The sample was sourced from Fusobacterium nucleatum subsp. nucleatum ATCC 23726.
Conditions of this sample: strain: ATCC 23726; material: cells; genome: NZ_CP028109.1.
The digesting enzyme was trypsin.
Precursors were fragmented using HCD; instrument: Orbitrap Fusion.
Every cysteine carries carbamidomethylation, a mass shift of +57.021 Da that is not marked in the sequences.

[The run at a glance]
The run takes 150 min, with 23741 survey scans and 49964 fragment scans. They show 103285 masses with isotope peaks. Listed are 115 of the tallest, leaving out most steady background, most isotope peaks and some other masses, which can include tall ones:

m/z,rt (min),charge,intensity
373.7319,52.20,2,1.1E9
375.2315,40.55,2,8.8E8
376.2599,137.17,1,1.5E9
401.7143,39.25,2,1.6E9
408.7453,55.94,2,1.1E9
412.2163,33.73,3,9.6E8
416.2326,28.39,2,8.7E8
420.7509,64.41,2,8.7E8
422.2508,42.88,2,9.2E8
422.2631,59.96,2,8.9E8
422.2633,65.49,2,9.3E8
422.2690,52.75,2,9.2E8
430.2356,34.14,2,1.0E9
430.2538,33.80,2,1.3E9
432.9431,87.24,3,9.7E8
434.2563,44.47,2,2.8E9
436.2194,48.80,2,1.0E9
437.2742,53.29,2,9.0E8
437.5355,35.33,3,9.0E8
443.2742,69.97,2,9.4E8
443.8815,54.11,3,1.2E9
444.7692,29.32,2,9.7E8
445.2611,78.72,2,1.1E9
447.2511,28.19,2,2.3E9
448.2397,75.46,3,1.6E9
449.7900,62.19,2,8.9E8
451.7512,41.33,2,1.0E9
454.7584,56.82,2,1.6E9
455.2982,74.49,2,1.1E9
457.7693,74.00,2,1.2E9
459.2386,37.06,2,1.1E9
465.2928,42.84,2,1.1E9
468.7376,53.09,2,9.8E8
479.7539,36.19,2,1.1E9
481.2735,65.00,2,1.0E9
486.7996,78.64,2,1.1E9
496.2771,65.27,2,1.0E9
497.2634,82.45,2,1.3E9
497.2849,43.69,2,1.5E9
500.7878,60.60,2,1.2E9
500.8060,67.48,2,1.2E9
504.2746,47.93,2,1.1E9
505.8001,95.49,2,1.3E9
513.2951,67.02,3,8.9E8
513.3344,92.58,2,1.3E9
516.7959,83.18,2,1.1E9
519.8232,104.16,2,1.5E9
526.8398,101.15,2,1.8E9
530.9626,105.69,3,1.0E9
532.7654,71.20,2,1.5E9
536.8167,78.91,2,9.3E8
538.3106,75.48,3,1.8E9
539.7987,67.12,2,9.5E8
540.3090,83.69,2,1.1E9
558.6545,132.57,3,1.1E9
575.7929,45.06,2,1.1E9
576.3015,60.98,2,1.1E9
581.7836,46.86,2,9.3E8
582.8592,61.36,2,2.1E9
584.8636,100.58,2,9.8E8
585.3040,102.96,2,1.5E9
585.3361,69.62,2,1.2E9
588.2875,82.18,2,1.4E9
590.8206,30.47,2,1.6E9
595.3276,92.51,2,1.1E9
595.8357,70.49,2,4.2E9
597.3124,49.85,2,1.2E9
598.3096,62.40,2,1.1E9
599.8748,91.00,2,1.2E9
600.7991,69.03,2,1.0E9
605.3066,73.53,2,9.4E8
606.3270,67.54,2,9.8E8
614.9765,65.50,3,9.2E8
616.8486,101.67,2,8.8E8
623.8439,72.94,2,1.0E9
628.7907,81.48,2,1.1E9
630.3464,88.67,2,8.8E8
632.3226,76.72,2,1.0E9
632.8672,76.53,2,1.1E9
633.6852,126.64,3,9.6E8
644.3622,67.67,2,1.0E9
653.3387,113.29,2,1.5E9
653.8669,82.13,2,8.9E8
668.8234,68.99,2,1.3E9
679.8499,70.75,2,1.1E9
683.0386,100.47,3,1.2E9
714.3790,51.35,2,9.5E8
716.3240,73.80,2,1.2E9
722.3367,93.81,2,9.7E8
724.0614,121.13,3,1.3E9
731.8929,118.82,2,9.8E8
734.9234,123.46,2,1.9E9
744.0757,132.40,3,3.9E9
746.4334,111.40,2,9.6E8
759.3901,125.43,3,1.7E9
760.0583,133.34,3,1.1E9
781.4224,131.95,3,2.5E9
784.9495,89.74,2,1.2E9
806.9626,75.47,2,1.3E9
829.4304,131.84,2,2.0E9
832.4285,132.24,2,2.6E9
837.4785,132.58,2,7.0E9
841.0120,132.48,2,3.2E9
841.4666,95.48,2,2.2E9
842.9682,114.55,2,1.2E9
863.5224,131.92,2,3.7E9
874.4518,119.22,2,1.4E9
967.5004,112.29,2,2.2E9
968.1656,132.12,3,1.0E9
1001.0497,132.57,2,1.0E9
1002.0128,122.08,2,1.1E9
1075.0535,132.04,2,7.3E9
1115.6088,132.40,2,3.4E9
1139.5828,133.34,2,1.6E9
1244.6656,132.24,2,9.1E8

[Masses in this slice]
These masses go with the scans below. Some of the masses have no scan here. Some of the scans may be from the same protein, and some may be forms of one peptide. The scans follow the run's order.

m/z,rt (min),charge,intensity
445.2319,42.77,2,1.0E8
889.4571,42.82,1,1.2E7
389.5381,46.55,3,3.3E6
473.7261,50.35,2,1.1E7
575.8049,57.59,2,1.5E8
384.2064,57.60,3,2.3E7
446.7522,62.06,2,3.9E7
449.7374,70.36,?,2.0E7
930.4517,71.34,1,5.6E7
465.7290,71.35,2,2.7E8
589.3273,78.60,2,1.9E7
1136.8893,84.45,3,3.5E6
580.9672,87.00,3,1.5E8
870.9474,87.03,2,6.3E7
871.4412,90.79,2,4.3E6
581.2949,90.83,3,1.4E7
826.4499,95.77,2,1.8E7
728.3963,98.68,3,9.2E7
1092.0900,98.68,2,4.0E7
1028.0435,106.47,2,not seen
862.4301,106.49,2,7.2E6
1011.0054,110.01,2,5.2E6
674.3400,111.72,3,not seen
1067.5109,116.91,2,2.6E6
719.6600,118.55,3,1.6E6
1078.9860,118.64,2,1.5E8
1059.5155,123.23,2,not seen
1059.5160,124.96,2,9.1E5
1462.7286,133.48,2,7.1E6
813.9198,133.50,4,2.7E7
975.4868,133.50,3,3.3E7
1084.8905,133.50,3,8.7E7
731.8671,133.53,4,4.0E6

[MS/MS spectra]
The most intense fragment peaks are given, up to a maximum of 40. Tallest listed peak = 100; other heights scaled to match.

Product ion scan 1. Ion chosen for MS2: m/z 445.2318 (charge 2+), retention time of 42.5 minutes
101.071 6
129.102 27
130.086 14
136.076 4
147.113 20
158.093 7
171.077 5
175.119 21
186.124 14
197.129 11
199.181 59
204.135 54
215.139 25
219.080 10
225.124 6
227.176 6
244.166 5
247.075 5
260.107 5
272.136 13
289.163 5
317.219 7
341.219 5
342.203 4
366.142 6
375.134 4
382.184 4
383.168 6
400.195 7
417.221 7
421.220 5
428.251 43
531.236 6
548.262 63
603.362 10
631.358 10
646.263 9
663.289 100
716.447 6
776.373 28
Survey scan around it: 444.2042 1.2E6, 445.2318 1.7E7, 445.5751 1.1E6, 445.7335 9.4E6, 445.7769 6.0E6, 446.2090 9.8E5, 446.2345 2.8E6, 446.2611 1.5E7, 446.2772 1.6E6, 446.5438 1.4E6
Fragment matches: y1 175.119; y2 289.163; y3 417.221; y4 548.262; y5 663.289; y6 776.373; b2 227.176; b3 342.203; y1-NH3 158.093; y2-NH3 272.136; y3-NH3 400.195; y4-NH3 531.236; y5-NH3 646.263; a2 199.181; int. DM-CO 219.080; int. DM 247.075; int. MQ 260.107; int. DMQ 375.134; Imm-Q 101.071
Proposed sequence: IIDMQNR (firm)
From: a variant or close relative of Beta-ketoacyl-[acyl-carrier-protein] synthase III (fabH, Q8RGX7)

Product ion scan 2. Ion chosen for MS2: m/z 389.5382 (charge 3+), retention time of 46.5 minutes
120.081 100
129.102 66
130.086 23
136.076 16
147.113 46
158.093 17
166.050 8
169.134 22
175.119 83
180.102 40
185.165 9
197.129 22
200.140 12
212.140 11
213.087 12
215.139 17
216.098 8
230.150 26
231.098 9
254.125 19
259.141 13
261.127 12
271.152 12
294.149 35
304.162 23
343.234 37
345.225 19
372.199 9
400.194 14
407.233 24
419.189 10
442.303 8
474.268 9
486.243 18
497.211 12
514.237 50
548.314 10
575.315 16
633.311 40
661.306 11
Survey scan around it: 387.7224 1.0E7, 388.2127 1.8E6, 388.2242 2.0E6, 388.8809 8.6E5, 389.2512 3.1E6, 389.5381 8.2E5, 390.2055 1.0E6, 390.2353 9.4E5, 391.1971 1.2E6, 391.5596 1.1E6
Fragment matches: y1 147.113; y2 294.149; y3 407.233; b2 271.152; b3 400.194; b4 514.237; b5 661.306; y1-H2O 129.102; y1-NH3 130.086; y2-CH4SO 230.150; y3-CH4SO 343.234; y4-CH4SO 442.303; b2-NH3 254.125; b4-NH3 497.211; a3 372.199; a4 486.243; a5 633.311; int. NFVI 474.268; Imm-F 120.081
Proposed sequence: NRENFVIM(ox)K (firm)
From: Beta-ketoacyl-[acyl-carrier-protein] synthase III (fabH, Q8RGX7)

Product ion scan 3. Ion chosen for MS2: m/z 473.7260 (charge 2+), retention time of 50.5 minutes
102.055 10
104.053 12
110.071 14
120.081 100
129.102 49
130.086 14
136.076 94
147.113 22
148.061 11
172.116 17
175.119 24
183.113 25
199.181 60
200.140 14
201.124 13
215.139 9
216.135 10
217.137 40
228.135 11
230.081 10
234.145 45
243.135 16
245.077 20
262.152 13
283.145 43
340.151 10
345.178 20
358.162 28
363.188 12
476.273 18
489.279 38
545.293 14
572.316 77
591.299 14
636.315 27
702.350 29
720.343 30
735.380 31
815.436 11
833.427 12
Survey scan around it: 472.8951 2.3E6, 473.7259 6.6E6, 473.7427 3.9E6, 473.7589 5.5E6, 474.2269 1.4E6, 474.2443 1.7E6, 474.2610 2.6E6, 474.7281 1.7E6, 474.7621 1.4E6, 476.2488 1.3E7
Fragment matches: y1 175.119; y2 262.152; y4 489.279; y5 636.315; y5-CH4SO 572.316; y6-CH4SO 735.380; a2 283.145; Imm-M 104.053; Imm-F 120.081; Imm-Y 136.076
Proposed sequence: FYM(ox)NLSR (firm)
From: Beta-ketoacyl-[acyl-carrier-protein] synthase III (fabH, Q8RGX7)
Likely co-fragmented peptide: IIEDLESK (2+, m/z 473.76): y1 147.113; y2 234.145; y3 363.188; y4 476.273; y5 591.299; y6 720.343; y7 833.427

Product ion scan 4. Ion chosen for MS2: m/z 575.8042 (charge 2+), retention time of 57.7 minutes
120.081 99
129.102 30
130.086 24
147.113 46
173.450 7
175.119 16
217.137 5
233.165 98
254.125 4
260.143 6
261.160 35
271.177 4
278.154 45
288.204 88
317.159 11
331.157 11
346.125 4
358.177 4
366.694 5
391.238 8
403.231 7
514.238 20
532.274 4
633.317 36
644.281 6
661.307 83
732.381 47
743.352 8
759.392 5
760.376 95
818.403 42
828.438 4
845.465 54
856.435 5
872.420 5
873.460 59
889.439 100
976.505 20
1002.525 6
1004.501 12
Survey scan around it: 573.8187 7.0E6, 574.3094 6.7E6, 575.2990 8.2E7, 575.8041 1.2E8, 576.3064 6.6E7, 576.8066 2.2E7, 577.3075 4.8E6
Relative to scan 2, the neutral mass is about 16.00 Da lighter. Shared peaks include scan 2's b4, b5 and y1. Shifted by that mass: that scan's y2 to 278.154, y3 to 391.238.
Fragment matches: y1 147.113; y2 278.154; y3 391.238; b4 514.238; b5 661.307; b5^2 331.157; b6 760.376; b7 873.460; b8 1004.501; y1-H2O 129.102; y1-NH3 130.086; y2-H2O 260.143; b2-NH3 254.125; b5-NH3 644.281; b6-NH3 743.352; b7-NH3 856.435; a6 732.381; a7 845.465; a8 976.505; Imm-F 120.081
Proposed sequence: NRENFVIMK (firm)
From: Beta-ketoacyl-[acyl-carrier-protein] synthase III (fabH, Q8RGX7)
Likely co-fragmented peptide: FLAGQTEDIR (2+, m/z 575.30): y1 175.119; b2 261.160; y2 288.204; y3 403.231; y4 532.274; y5 633.317; y7 818.403; y8 889.439; y9 1002.525

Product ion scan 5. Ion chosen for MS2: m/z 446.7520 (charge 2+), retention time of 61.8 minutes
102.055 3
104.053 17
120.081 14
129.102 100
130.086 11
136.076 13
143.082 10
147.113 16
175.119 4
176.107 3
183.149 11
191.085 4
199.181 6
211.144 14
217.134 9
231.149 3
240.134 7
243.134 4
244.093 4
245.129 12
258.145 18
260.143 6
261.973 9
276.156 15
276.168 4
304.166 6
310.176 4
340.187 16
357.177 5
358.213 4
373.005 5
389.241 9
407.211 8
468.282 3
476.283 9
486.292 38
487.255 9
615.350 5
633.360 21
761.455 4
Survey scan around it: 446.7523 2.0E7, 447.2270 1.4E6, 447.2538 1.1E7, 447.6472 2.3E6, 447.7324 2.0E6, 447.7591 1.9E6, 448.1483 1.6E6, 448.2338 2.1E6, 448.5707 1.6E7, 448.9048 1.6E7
Fragment matches: y1 147.113; y2 276.156; y3 389.241; y4 486.292; y5 633.360; y6 761.455; b2 260.143; b3 407.211; y1-H2O 129.102; y1-NH3 130.086; y2-H2O 258.145; y4-H2O 468.282; y5-H2O 615.350; int. PL-CO 183.149; int. PL 211.144; int. FP-CO 217.134; int. LE 243.134; int. FP 245.129; int. KF 276.168; int. PLE 340.187; int. FPL 358.213; int. FPLE 487.255; Imm-E 102.055; Imm-M 104.053; Imm-F 120.081
Proposed sequence: MKFPLEK (firm)
From: Beta-ketoacyl-[acyl-carrier-protein] synthase III (fabH, Q8RGX7)

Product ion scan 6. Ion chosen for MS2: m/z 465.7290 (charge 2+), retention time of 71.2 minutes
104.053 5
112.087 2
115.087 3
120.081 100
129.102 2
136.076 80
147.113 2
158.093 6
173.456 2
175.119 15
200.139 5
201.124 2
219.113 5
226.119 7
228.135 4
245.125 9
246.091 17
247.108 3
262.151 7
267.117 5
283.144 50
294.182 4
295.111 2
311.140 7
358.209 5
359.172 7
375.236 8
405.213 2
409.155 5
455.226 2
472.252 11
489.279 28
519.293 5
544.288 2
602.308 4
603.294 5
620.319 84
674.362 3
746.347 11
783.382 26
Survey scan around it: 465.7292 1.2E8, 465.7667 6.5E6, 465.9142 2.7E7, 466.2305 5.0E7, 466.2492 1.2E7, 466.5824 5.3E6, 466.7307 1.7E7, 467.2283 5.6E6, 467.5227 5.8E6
Compared with scan 3, this peptide measures about 15.99 Da lighter. Recurring here: that scan's y1, y2 and y4. Shifted by that mass: scan 3's y5 to 620.319.
Fragment matches: y1 175.119; y2 262.151; y3 375.236; y4 489.279; y5 620.319; y6 783.382; b2 311.140; y1-NH3 158.093; y2-NH3 245.125; y3-NH3 358.209; y4-NH3 472.252; y5-H2O 602.308; y5-NH3 603.294; a2 283.144; int. NL-CO 200.139; int. LS 201.124; int. NL 228.135; int. MN 246.091; int. YM-CO 267.117; int. YM 295.111; int. MNL 359.172; int. YMN 409.155; Imm-M 104.053; Imm-R-NH3 112.087; Imm-F 120.081; Imm-Y 136.076
Proposed sequence: FYMNLSR (firm)
From: Beta-ketoacyl-[acyl-carrier-protein] synthase III (fabH, Q8RGX7)

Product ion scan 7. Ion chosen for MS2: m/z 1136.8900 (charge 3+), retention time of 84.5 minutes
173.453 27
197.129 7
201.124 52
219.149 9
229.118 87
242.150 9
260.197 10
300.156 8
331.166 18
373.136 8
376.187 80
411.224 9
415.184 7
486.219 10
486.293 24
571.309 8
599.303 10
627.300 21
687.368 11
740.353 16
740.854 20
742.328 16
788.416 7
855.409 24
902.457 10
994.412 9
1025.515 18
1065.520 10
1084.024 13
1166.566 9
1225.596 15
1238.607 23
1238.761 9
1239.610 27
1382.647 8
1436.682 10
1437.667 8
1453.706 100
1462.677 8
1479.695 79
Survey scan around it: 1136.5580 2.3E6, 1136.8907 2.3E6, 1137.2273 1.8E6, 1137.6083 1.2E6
Fragment matches: no assignments
Proposed sequence: unassigned

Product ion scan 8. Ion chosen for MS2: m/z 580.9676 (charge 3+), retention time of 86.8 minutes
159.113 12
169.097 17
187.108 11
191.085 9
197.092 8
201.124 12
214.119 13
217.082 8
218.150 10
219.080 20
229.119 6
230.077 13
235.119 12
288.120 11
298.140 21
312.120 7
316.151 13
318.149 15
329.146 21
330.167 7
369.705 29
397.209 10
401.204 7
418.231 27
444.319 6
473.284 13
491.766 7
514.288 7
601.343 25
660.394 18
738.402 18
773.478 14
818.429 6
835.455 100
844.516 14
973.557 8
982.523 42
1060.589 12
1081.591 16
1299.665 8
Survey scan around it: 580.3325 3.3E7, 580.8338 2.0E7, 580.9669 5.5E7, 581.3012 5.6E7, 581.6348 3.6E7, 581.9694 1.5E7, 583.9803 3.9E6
Fragment matches: y4 473.284; y5 601.343; y6 738.402; y6^2 369.705; y7 835.455; y7^2 418.231; y8 982.523; y8^2 491.766; y9 1081.591; y11 1299.665; b2 214.119; b3 329.146; y7-NH3 818.429; b2-NH3 197.092; b3-NH3 312.120; int. SM-CO 191.085; int. LS 201.124; int. SM 219.080; int. DL 229.119; int. ND 230.077; int. PH 235.119; int. DLS-H2O 298.140; int. DLS 316.151; int. SMV 318.149
Proposed sequence: VNDLSMVFPHQANLR (firm)
From: Beta-ketoacyl-[acyl-carrier-protein] synthase III (fabH, Q8RGX7)

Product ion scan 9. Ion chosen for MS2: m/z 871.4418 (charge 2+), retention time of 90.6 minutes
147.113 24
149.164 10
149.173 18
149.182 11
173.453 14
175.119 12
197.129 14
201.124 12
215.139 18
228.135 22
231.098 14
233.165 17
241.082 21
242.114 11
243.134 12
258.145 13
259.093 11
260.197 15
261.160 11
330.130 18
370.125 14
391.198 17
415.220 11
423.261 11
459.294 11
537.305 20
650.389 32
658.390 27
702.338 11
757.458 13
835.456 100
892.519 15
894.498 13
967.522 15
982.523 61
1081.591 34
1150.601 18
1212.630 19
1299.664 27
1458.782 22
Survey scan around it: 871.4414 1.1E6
Against scan 8, the neutral mass is about 0.99 Da heavier. Shared peaks include that scan's y7, y8, y9 and y11. Shifted by that mass: scan 8's b3 to 330.130.
Fragment matches: y1 175.119; y7 835.456; y8 982.523; y9 1081.591; y10 1212.630; y11 1299.664; b3 330.130
Proposed sequence: VN(deam)DLSMVFPHQANLR (good)
From: Beta-ketoacyl-[acyl-carrier-protein] synthase III (fabH, Q8RGX7)

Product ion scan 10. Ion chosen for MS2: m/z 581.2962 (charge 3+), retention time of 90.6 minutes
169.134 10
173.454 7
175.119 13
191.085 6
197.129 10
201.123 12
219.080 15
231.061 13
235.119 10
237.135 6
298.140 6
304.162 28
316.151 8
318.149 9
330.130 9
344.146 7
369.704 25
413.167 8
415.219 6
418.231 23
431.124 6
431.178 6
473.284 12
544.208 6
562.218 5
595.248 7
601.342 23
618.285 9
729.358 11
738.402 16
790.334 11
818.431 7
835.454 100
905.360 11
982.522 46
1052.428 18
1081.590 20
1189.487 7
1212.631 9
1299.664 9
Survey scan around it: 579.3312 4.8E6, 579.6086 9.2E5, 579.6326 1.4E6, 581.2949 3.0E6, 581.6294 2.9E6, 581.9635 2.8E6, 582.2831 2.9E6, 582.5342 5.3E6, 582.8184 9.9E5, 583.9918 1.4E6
Same neutral mass as scan 9, at another charge and at about the same time. Recurring here: scan 9's b3, y1, y7, y8, y9, y10 and y11.
Fragment matches: y1 175.119; y4 473.284; y5 601.342; y6 738.402; y6^2 369.704; y7 835.454; y7^2 418.231; y8 982.522; y9 1081.590; y10 1212.631; y11 1299.664; b3 330.130; y7-NH3 818.431; int. SM-CO 191.085; int. LS 201.123; int. SM 219.080; int. N(deam)D 231.061; int. PH 235.119; int. DLS-H2O 298.140; int. DLS 316.151; int. SMV 318.149; int. N(deam)DL 344.146; int. N(deam)DLS 431.178
Proposed sequence: VN(deam)DLSMVFPHQANLR (good)
From: Beta-ketoacyl-[acyl-carrier-protein] synthase III (fabH, Q8RGX7)

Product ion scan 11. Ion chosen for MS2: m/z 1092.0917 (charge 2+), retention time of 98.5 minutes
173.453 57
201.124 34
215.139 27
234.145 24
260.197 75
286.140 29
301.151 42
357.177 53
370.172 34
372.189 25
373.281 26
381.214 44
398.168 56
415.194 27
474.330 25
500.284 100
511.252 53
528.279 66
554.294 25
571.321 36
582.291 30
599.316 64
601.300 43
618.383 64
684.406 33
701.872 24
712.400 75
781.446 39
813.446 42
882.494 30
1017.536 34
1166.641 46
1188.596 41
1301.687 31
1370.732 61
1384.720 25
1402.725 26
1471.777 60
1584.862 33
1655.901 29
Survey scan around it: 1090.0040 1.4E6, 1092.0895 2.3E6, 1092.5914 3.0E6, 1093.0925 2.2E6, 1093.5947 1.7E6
Fragment matches: y2 260.197; y3 373.281; y4 474.330; y6 618.383; y7 781.446; y8 882.494; y12 1166.641; y14 1370.732; y15 1471.777; y16 1584.862; y17 1655.901; b3 301.151; b4 415.194; b5 528.279; b6 599.316; b7 712.400; b8 813.446; b10 1017.536; b13 1188.596; b14 1301.687; b15 1402.725; b15^2 701.872; b4-NH3 398.168; b5-NH3 511.252; b6-NH3 582.291; b15-H2O 1384.720; a5 500.284; a6 571.321; a7 684.406; int. LT 215.139
Proposed sequence: KGDNIALTGFGGGLTYGSTIIK (firm)
From: Beta-ketoacyl-[acyl-carrier-protein] synthase III (fabH, Q8RGX7)

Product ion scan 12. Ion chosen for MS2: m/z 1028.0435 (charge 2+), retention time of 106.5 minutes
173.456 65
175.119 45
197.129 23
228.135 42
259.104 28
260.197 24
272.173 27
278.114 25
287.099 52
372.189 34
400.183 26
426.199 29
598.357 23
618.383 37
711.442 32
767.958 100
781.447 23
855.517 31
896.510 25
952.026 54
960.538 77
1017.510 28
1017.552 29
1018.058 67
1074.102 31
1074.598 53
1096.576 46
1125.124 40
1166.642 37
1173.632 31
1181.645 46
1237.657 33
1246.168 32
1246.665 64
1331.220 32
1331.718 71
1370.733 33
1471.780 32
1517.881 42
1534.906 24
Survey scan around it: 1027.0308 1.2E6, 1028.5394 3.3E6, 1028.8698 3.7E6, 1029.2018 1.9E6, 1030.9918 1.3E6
Against scan 11, the neutral mass is about 128.10 Da lighter. Recurring here: that scan's y2, y6, y7, y12, y14 and y15. Moved by the same mass: scan 11's b4 to 287.099 (b3 here), b5 to 400.183 (b4 here).
Fragment matches: y2 260.197; y6 618.383; y7 781.447; y12 1166.642; y14 1370.733; y15 1471.780; b3 287.099; b4 400.183; a3 259.104; a4 372.189
Proposed sequence: GDNIALTGFGGGLTYGSTIIK (good)
From: Beta-ketoacyl-[acyl-carrier-protein] synthase III (fabH, Q8RGX7)

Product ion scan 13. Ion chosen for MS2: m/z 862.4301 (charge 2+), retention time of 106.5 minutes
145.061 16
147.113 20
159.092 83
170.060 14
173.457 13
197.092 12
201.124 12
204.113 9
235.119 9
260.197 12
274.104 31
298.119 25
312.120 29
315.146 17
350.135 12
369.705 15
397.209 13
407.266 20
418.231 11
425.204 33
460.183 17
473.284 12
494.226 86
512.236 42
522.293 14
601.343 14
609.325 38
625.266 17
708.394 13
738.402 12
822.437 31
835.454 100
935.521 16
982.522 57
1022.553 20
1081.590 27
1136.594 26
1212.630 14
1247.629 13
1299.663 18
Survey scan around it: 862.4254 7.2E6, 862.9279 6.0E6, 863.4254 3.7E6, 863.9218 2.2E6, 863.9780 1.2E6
Against scan 8, this peptide measures about 17.04 Da lighter. Shared peaks include scan 8's y4, y5, y6, y7, y7^2, y8, y9 and y11. Moved by the same mass: that scan's b3 to 312.120.
Fragment matches: y4 473.284; y5 601.343; y6 738.402; y7 835.454; y7^2 418.231; y8 982.522; y9 1081.590; y10 1212.630; y11 1299.663; b2 197.092; b3 312.120; b4 425.204; b5 512.236; b5-H2O 494.226; b6-H2O 625.266; a4 397.209; int. LS 201.124; int. PH 235.119
Proposed sequence: VN(-nh3)DLSMVFPHQANLR (fair)
From: Beta-ketoacyl-[acyl-carrier-protein] synthase III (fabH, Q8RGX7), if the peptide is right

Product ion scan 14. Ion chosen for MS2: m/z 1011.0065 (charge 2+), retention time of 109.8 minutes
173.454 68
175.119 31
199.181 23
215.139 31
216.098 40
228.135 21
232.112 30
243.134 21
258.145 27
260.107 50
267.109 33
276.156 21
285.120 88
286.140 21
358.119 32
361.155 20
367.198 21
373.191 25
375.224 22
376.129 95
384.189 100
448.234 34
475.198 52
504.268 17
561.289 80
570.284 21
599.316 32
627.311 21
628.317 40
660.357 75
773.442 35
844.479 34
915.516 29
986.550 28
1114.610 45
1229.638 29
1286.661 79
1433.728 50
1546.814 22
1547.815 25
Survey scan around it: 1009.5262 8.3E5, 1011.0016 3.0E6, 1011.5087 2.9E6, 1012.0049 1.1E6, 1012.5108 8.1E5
Fragment matches: y2 276.156; y3 375.224; y4 504.268; y5 561.289; y6 660.357; y7 773.442; y8 844.479; y9 915.516; y10 986.550; y12 1114.610; y13 1229.638; y14 1286.661; y15 1433.728; y16 1546.814; b2 216.098; b3 376.129; b4 475.198; y2-H2O 258.145; b3-H2O 358.119; int. CV-CO 232.112; int. CV 260.107; int. VGE 286.140; int. TCV 361.155; int. CVL 373.191; y16 isotope 1547.815
Proposed sequence: NTCVLFGDGAAAAIVGEVEK (firm)
From: a variant or close relative of Beta-ketoacyl-[acyl-carrier-protein] synthase III (fabH, Q8RGX7)

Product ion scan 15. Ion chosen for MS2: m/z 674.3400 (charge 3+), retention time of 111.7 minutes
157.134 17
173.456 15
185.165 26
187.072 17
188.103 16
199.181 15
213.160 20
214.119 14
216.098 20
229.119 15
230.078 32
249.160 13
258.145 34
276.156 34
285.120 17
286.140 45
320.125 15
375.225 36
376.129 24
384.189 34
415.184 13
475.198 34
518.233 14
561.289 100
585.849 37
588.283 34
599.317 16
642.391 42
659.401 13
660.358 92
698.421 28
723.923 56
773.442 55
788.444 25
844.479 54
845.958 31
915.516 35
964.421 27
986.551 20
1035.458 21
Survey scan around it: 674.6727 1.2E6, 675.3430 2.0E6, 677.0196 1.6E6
The same neutral mass as scan 14, at another charge, but 2 min later. Shared peaks include scan 14's y2, y3, y5, y6, y7, y8, y9 and y10.
Fragment matches: y2 276.156; y3 375.225; y5 561.289; y6 660.358; y7 773.442; y8 844.479; y9 915.516; y10 986.551; b2 216.098; b3 376.129; b4 475.198; b5 588.283; b9 964.421; b10 1035.458; y2-H2O 258.145; a2 188.103; int. VL-CO 185.165; int. GE 187.072; int. VL 213.160; int. AAA 214.119; int. EV 229.119; int. GDG 230.078; int. VGE 286.140; int. FGD 320.125; int. GEVE 415.184
Proposed sequence: NTCVLFGDGAAAAIVGEVEK (firm)
From: a variant or close relative of Beta-ketoacyl-[acyl-carrier-protein] synthase III (fabH, Q8RGX7)

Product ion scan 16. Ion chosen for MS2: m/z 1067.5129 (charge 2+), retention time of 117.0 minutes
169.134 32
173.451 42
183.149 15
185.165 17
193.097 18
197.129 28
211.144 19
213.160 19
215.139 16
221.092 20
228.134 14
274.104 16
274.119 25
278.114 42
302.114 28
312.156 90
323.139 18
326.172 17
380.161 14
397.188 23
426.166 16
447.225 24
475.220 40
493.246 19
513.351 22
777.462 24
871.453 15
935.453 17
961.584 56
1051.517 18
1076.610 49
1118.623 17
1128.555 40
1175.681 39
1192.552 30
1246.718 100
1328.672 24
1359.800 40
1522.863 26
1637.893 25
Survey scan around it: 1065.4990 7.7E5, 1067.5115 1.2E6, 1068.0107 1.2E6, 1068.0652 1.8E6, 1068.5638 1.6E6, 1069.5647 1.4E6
Fragment matches: y8 935.453; y11 1192.552; b2 221.092; b3 278.114; y8-CH4SO 871.453; y11-CH4SO 1128.555; y13-CH4SO 1328.672; a2 193.097
Proposed sequence: GYGFLGFSIGAEGEDNM(ox)ILK (tentative)
From: Beta-ketoacyl-[acyl-carrier-protein] synthase III (fabH, Q8RGX7), if the peptide is right
Likely co-fragmented peptide: DWPVDYIAVDAIYTPIRK (2+, m/z 1068.06): b2 302.114; y4 513.351; y6 777.462; y8 961.584; y9 1076.610; y10 1175.681; y11 1246.718; y12 1359.800; y13 1522.863; y14 1637.893

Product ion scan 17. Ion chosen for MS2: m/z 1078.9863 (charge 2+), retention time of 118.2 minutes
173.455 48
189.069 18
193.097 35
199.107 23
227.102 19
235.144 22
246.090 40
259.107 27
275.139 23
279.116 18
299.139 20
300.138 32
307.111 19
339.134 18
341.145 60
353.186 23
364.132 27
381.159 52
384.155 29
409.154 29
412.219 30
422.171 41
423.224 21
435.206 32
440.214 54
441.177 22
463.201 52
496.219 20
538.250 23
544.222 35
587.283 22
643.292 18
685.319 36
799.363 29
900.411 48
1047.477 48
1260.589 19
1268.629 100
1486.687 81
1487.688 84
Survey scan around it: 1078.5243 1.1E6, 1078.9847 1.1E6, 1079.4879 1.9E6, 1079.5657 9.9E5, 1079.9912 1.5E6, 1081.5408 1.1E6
Fragment matches: y3 423.224; y4 538.250; y5 685.319; y6 799.363; y7 900.411; y8 1047.477; y10 1260.589; y12 1486.687; b2 189.069; b3 246.090; b4 409.154; a4 381.159; int. PEN 341.145; int. GYY 384.155; int. VPEN 440.214; int. PENVF 587.283; y12 isotope 1487.688
Proposed sequence: GMGYYVPENVFTNFDFEK (firm)
From: Beta-ketoacyl-[acyl-carrier-protein] synthase III (fabH, Q8RGX7)

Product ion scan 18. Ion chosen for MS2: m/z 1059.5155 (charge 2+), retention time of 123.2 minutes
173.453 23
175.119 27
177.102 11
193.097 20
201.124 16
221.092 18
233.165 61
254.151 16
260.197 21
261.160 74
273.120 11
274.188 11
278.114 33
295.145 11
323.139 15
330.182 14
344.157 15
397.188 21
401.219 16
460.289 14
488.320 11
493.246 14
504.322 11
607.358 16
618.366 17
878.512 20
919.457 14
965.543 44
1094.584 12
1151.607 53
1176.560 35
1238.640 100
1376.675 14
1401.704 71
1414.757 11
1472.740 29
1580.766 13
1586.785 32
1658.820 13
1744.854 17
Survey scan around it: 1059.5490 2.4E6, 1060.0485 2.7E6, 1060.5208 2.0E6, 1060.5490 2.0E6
Fragment matches: y2 260.197; y4 504.322; y5 618.366; y8 919.457; y11 1176.560; y13 1376.675; y15 1580.766; b2 221.092; b3 278.114; a2 193.097
Proposed sequence: GYGFLGFSIGAEGEDNMILK (good)
From: Beta-ketoacyl-[acyl-carrier-protein] synthase III (fabH, Q8RGX7)
Likely co-fragmented peptide: LFISANAYSGESGTIFSVVR (2+, m/z 1059.55): y1 175.119; b2 261.160; y2 274.188; y4 460.289; y5 607.358; y8 878.512; y9 965.543; y10 1094.584; y11 1151.607; y12 1238.640; y13 1401.704; y14 1472.740; y15 1586.785; b16 1658.820; y17 1744.854

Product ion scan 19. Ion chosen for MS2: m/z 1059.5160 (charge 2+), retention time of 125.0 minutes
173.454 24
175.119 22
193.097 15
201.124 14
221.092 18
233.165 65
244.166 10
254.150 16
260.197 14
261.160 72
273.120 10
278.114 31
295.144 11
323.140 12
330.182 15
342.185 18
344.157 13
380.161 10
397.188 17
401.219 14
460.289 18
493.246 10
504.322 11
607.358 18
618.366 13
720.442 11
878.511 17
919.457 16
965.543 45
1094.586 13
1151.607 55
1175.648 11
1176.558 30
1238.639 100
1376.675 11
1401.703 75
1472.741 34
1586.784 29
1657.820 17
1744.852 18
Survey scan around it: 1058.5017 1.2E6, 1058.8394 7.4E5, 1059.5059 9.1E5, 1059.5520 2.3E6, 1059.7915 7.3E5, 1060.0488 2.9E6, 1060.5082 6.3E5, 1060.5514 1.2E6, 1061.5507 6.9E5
The same precursor as scan 18, but 2 min later. The peaks in common include that scan's b2, b3, y2, y4, y5, y8, y11 and y13.
Fragment matches: y2 260.197; y4 504.322; y5 618.366; y8 919.457; y11 1176.558; y13 1376.675; b2 221.092; b3 278.114; a2 193.097
Proposed sequence: GYGFLGFSIGAEGEDNMILK (good)
From: Beta-ketoacyl-[acyl-carrier-protein] synthase III (fabH, Q8RGX7)
Likely co-fragmented peptide: LFISANAYSGESGTIFSVVR (2+, m/z 1059.55): y1 175.119; b2 261.160; y4 460.289; y5 607.358; y6 720.442; y8 878.511; y9 965.543; y10 1094.586; y11 1151.607; y12 1238.639; y13 1401.703; y14 1472.741; y15 1586.784; y16 1657.820; y17 1744.852

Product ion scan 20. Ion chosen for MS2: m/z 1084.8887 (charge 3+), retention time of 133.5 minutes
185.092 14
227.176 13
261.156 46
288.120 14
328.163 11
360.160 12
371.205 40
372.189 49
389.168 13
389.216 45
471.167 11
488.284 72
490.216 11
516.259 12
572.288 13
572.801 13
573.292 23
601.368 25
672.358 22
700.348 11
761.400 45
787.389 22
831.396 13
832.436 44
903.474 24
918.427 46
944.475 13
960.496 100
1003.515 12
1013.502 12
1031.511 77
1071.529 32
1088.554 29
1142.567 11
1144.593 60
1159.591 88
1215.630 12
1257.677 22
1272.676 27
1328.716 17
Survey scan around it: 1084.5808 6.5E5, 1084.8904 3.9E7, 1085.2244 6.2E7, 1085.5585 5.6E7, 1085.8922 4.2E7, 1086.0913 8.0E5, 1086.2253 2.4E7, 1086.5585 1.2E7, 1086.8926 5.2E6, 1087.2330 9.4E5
Fragment matches: y2 261.156; y3 389.216; y4 488.284; y5 601.368; y6 761.400; y7 832.436; y8 903.474; y9 960.496; y10 1088.554; y11 1159.591; y12 1272.676; b5 573.292; b6 672.358; b7 787.389; b8 918.427; b9 1031.511; b9^2 516.259; b10 1144.593; b10^2 572.801; b11 1257.677; b12 1328.716; y3-H2O 371.205; y3-NH3 372.189; y10-NH3 1071.529; y11-NH3 1142.567; b9-H2O 1013.502; a9 1003.515; int. II 227.176; int. TAD 288.120; int. AQGA 328.163; int. DMI 360.160; int. TTAD 389.168
Proposed sequence: ISKEDVDMIILATTTADYIAQGAACIVQNK (firm)
From: Beta-ketoacyl-[acyl-carrier-protein] synthase III (fabH, Q8RGX7)

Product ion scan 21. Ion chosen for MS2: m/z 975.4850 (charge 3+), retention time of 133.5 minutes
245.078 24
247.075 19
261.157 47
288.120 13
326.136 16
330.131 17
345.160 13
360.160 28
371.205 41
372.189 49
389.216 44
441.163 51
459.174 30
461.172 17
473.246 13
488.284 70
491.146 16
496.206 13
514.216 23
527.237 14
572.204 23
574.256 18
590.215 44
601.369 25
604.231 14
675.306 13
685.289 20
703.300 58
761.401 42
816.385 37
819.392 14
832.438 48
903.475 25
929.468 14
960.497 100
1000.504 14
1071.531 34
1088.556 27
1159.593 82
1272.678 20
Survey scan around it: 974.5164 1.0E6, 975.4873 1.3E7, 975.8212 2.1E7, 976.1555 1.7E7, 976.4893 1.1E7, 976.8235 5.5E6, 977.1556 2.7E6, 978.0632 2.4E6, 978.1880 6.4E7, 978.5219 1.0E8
Compared with scan 20, the neutral mass is about 328.21 Da lighter. Shared peaks include scan 20's y5, y6, y7, y8, y9, y10, y11 and y12. Moved by the same mass: that scan's b5 to 245.078 (b2 here), b7 to 459.174 (b4 here), b8 to 590.215 (b5 here), b9 to 703.300 (b6 here), b10 to 816.385 (b7 here).
Fragment matches: y2 261.157; y3 389.216; y4 488.284; y5 601.369; y6 761.401; y7 832.438; y8 903.475; y9 960.497; y10 1088.556; y11 1159.593; y12 1272.678; b2 245.078; b4 459.174; b5 590.215; b6 703.300; b7 816.385; b8 929.468; b9 1000.504; y3-H2O 371.205; y3-NH3 372.189; y10-NH3 1071.531; b3-H2O 326.136; b4-H2O 441.163; b5-H2O 572.204; b6-H2O 685.289; a6 675.306; int. DM 247.075; int. TAD 288.120; int. DVD 330.131; int. ACI 345.160; int. DMI 360.160; int. DVDM 461.172; int. DMII 473.246
Proposed sequence: EDVDMIILATTTADYIAQGAACIVQNK (firm)
From: Beta-ketoacyl-[acyl-carrier-protein] synthase III (fabH, Q8RGX7)

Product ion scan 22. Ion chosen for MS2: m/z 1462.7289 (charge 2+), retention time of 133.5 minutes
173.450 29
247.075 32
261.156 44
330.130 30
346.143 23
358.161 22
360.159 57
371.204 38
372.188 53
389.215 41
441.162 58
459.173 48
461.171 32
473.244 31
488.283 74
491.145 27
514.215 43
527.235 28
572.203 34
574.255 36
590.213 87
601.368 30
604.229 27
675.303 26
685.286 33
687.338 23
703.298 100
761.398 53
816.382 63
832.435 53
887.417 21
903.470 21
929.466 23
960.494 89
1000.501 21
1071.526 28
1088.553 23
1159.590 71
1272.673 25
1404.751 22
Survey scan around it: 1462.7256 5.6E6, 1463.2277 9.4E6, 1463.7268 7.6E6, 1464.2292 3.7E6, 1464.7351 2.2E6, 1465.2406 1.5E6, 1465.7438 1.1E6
Same neutral mass as scan 21, at another charge and at about the same time. The peaks in common include scan 21's y5, y6, y7, y8, y9, y10, y11 and y12.
Fragment matches: y2 261.156; y3 389.215; y4 488.283; y5 601.368; y6 761.398; y7 832.435; y8 903.470; y9 960.494; y10 1088.553; y11 1159.590; y12 1272.673; b4 459.173; b5 590.213; b6 703.298; b7 816.382; b8 929.466; b9 1000.501; y3-H2O 371.204; y3-NH3 372.188; y10-NH3 1071.526; b4-H2O 441.162; b5-H2O 572.203; b6-H2O 685.286; a6 675.303; int. DM 247.075; int. DVD 330.130; int. VDM 346.143; int. DMI 360.159; int. DVDM 461.171; int. DMII 473.244
Proposed sequence: EDVDMIILATTTADYIAQGAACIVQNK (firm)
From: Beta-ketoacyl-[acyl-carrier-protein] synthase III (fabH, Q8RGX7)

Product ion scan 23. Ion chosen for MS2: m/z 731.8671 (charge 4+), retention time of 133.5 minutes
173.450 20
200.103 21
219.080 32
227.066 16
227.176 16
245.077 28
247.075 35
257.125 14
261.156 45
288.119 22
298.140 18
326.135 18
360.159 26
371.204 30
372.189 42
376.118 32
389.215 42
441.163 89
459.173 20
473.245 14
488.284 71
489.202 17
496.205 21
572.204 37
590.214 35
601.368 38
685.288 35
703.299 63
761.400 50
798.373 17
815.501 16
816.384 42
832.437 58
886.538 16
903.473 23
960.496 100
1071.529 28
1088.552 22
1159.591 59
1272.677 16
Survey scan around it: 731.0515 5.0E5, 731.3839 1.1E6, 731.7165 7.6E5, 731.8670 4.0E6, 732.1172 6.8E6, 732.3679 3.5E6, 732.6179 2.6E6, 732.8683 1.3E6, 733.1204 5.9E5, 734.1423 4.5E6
The same neutral mass as scan 22, in a different charge state and at about the same time. The peaks in common include scan 22's y5, y6, y7, y8, y9, y10, y11 and y12.
Fragment matches: y2 261.156; y3 389.215; y4 488.284; y5 601.368; y6 761.400; y7 832.437; y8 903.473; y9 960.496; y10 1088.552; y11 1159.591; y12 1272.677; b2 245.077; b4 459.173; b5 590.214; b6 703.299; b7 816.384; y3-H2O 371.204; y3-NH3 372.189; y10-NH3 1071.529; b2-H2O 227.066; b3-H2O 326.135; b4-H2O 441.163; b5-H2O 572.204; b6-H2O 685.288; b7-H2O 798.373; int. AQ 200.103; int. II 227.176; int. AQG 257.125; int. TAD 288.119; int. DMI 360.159; int. DMII 473.245
Proposed sequence: EDVDMIILATTTADYIAQGAACIVQNK (firm)
From: Beta-ketoacyl-[acyl-carrier-protein] synthase III (fabH, Q8RGX7)
Likely co-fragmented peptide: DMELIELNEAFAAQSLGVIK (3+, m/z 731.05): b2 247.075; b3 376.118; b4 489.202; y8 815.501; y9 886.538

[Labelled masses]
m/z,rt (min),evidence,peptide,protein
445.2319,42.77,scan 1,IIDMQNR,a variant or close relative of fabH
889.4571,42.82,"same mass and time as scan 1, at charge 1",IIDMQNR,a variant or close relative of fabH
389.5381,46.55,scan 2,NRENFVIM(ox)K,fabH
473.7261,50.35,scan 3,FYM(ox)NLSR,fabH
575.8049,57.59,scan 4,NRENFVIMK,fabH
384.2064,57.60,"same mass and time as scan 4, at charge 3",NRENFVIMK,fabH
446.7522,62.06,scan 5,MKFPLEK,fabH
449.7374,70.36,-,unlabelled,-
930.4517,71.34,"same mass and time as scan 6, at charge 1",FYMNLSR,fabH
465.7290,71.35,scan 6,FYMNLSR,fabH
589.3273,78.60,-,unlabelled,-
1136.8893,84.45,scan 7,unlabelled,-
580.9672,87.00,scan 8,VNDLSMVFPHQANLR,fabH
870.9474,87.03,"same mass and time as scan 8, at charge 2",VNDLSMVFPHQANLR,fabH
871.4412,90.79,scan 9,VN(deam)DLSMVFPHQANLR,fabH
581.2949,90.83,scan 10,VN(deam)DLSMVFPHQANLR,fabH
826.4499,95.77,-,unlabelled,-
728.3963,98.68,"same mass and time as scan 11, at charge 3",KGDNIALTGFGGGLTYGSTIIK,fabH
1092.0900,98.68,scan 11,KGDNIALTGFGGGLTYGSTIIK,fabH
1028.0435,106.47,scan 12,GDNIALTGFGGGLTYGSTIIK,fabH
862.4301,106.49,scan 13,VN(-nh3)DLSMVFPHQANLR (uncertain),"fabH, if the peptide is right"
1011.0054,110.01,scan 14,NTCVLFGDGAAAAIVGEVEK,a variant or close relative of fabH
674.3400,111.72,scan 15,NTCVLFGDGAAAAIVGEVEK,a variant or close relative of fabH
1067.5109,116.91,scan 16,GYGFLGFSIGAEGEDNM(ox)ILK (uncertain),"fabH, if the peptide is right"
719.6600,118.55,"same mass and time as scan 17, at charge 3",GMGYYVPENVFTNFDFEK,fabH
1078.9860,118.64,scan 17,GMGYYVPENVFTNFDFEK,fabH
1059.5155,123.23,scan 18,GYGFLGFSIGAEGEDNMILK,fabH
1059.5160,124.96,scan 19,GYGFLGFSIGAEGEDNMILK,fabH
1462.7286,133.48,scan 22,EDVDMIILATTTADYIAQGAACIVQNK,fabH
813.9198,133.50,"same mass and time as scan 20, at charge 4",ISKEDVDMIILATTTADYIAQGAACIVQNK,fabH
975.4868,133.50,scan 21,EDVDMIILATTTADYIAQGAACIVQNK,fabH
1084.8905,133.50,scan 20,ISKEDVDMIILATTTADYIAQGAACIVQNK,fabH
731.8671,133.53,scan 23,EDVDMIILATTTADYIAQGAACIVQNK,fabH

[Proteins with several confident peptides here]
- Scans 1, 2, 3, 4, 5, 6, 8, 9, 10, 11, 12, 14, 15, 17, 18, 19, 20, 21, 22 and 23: 12 peptides of Beta-ketoacyl-[acyl-carrier-protein] synthase III (fabH, Q8RGX7) or of its close relatives. Scans 13 and 16 may belong here too.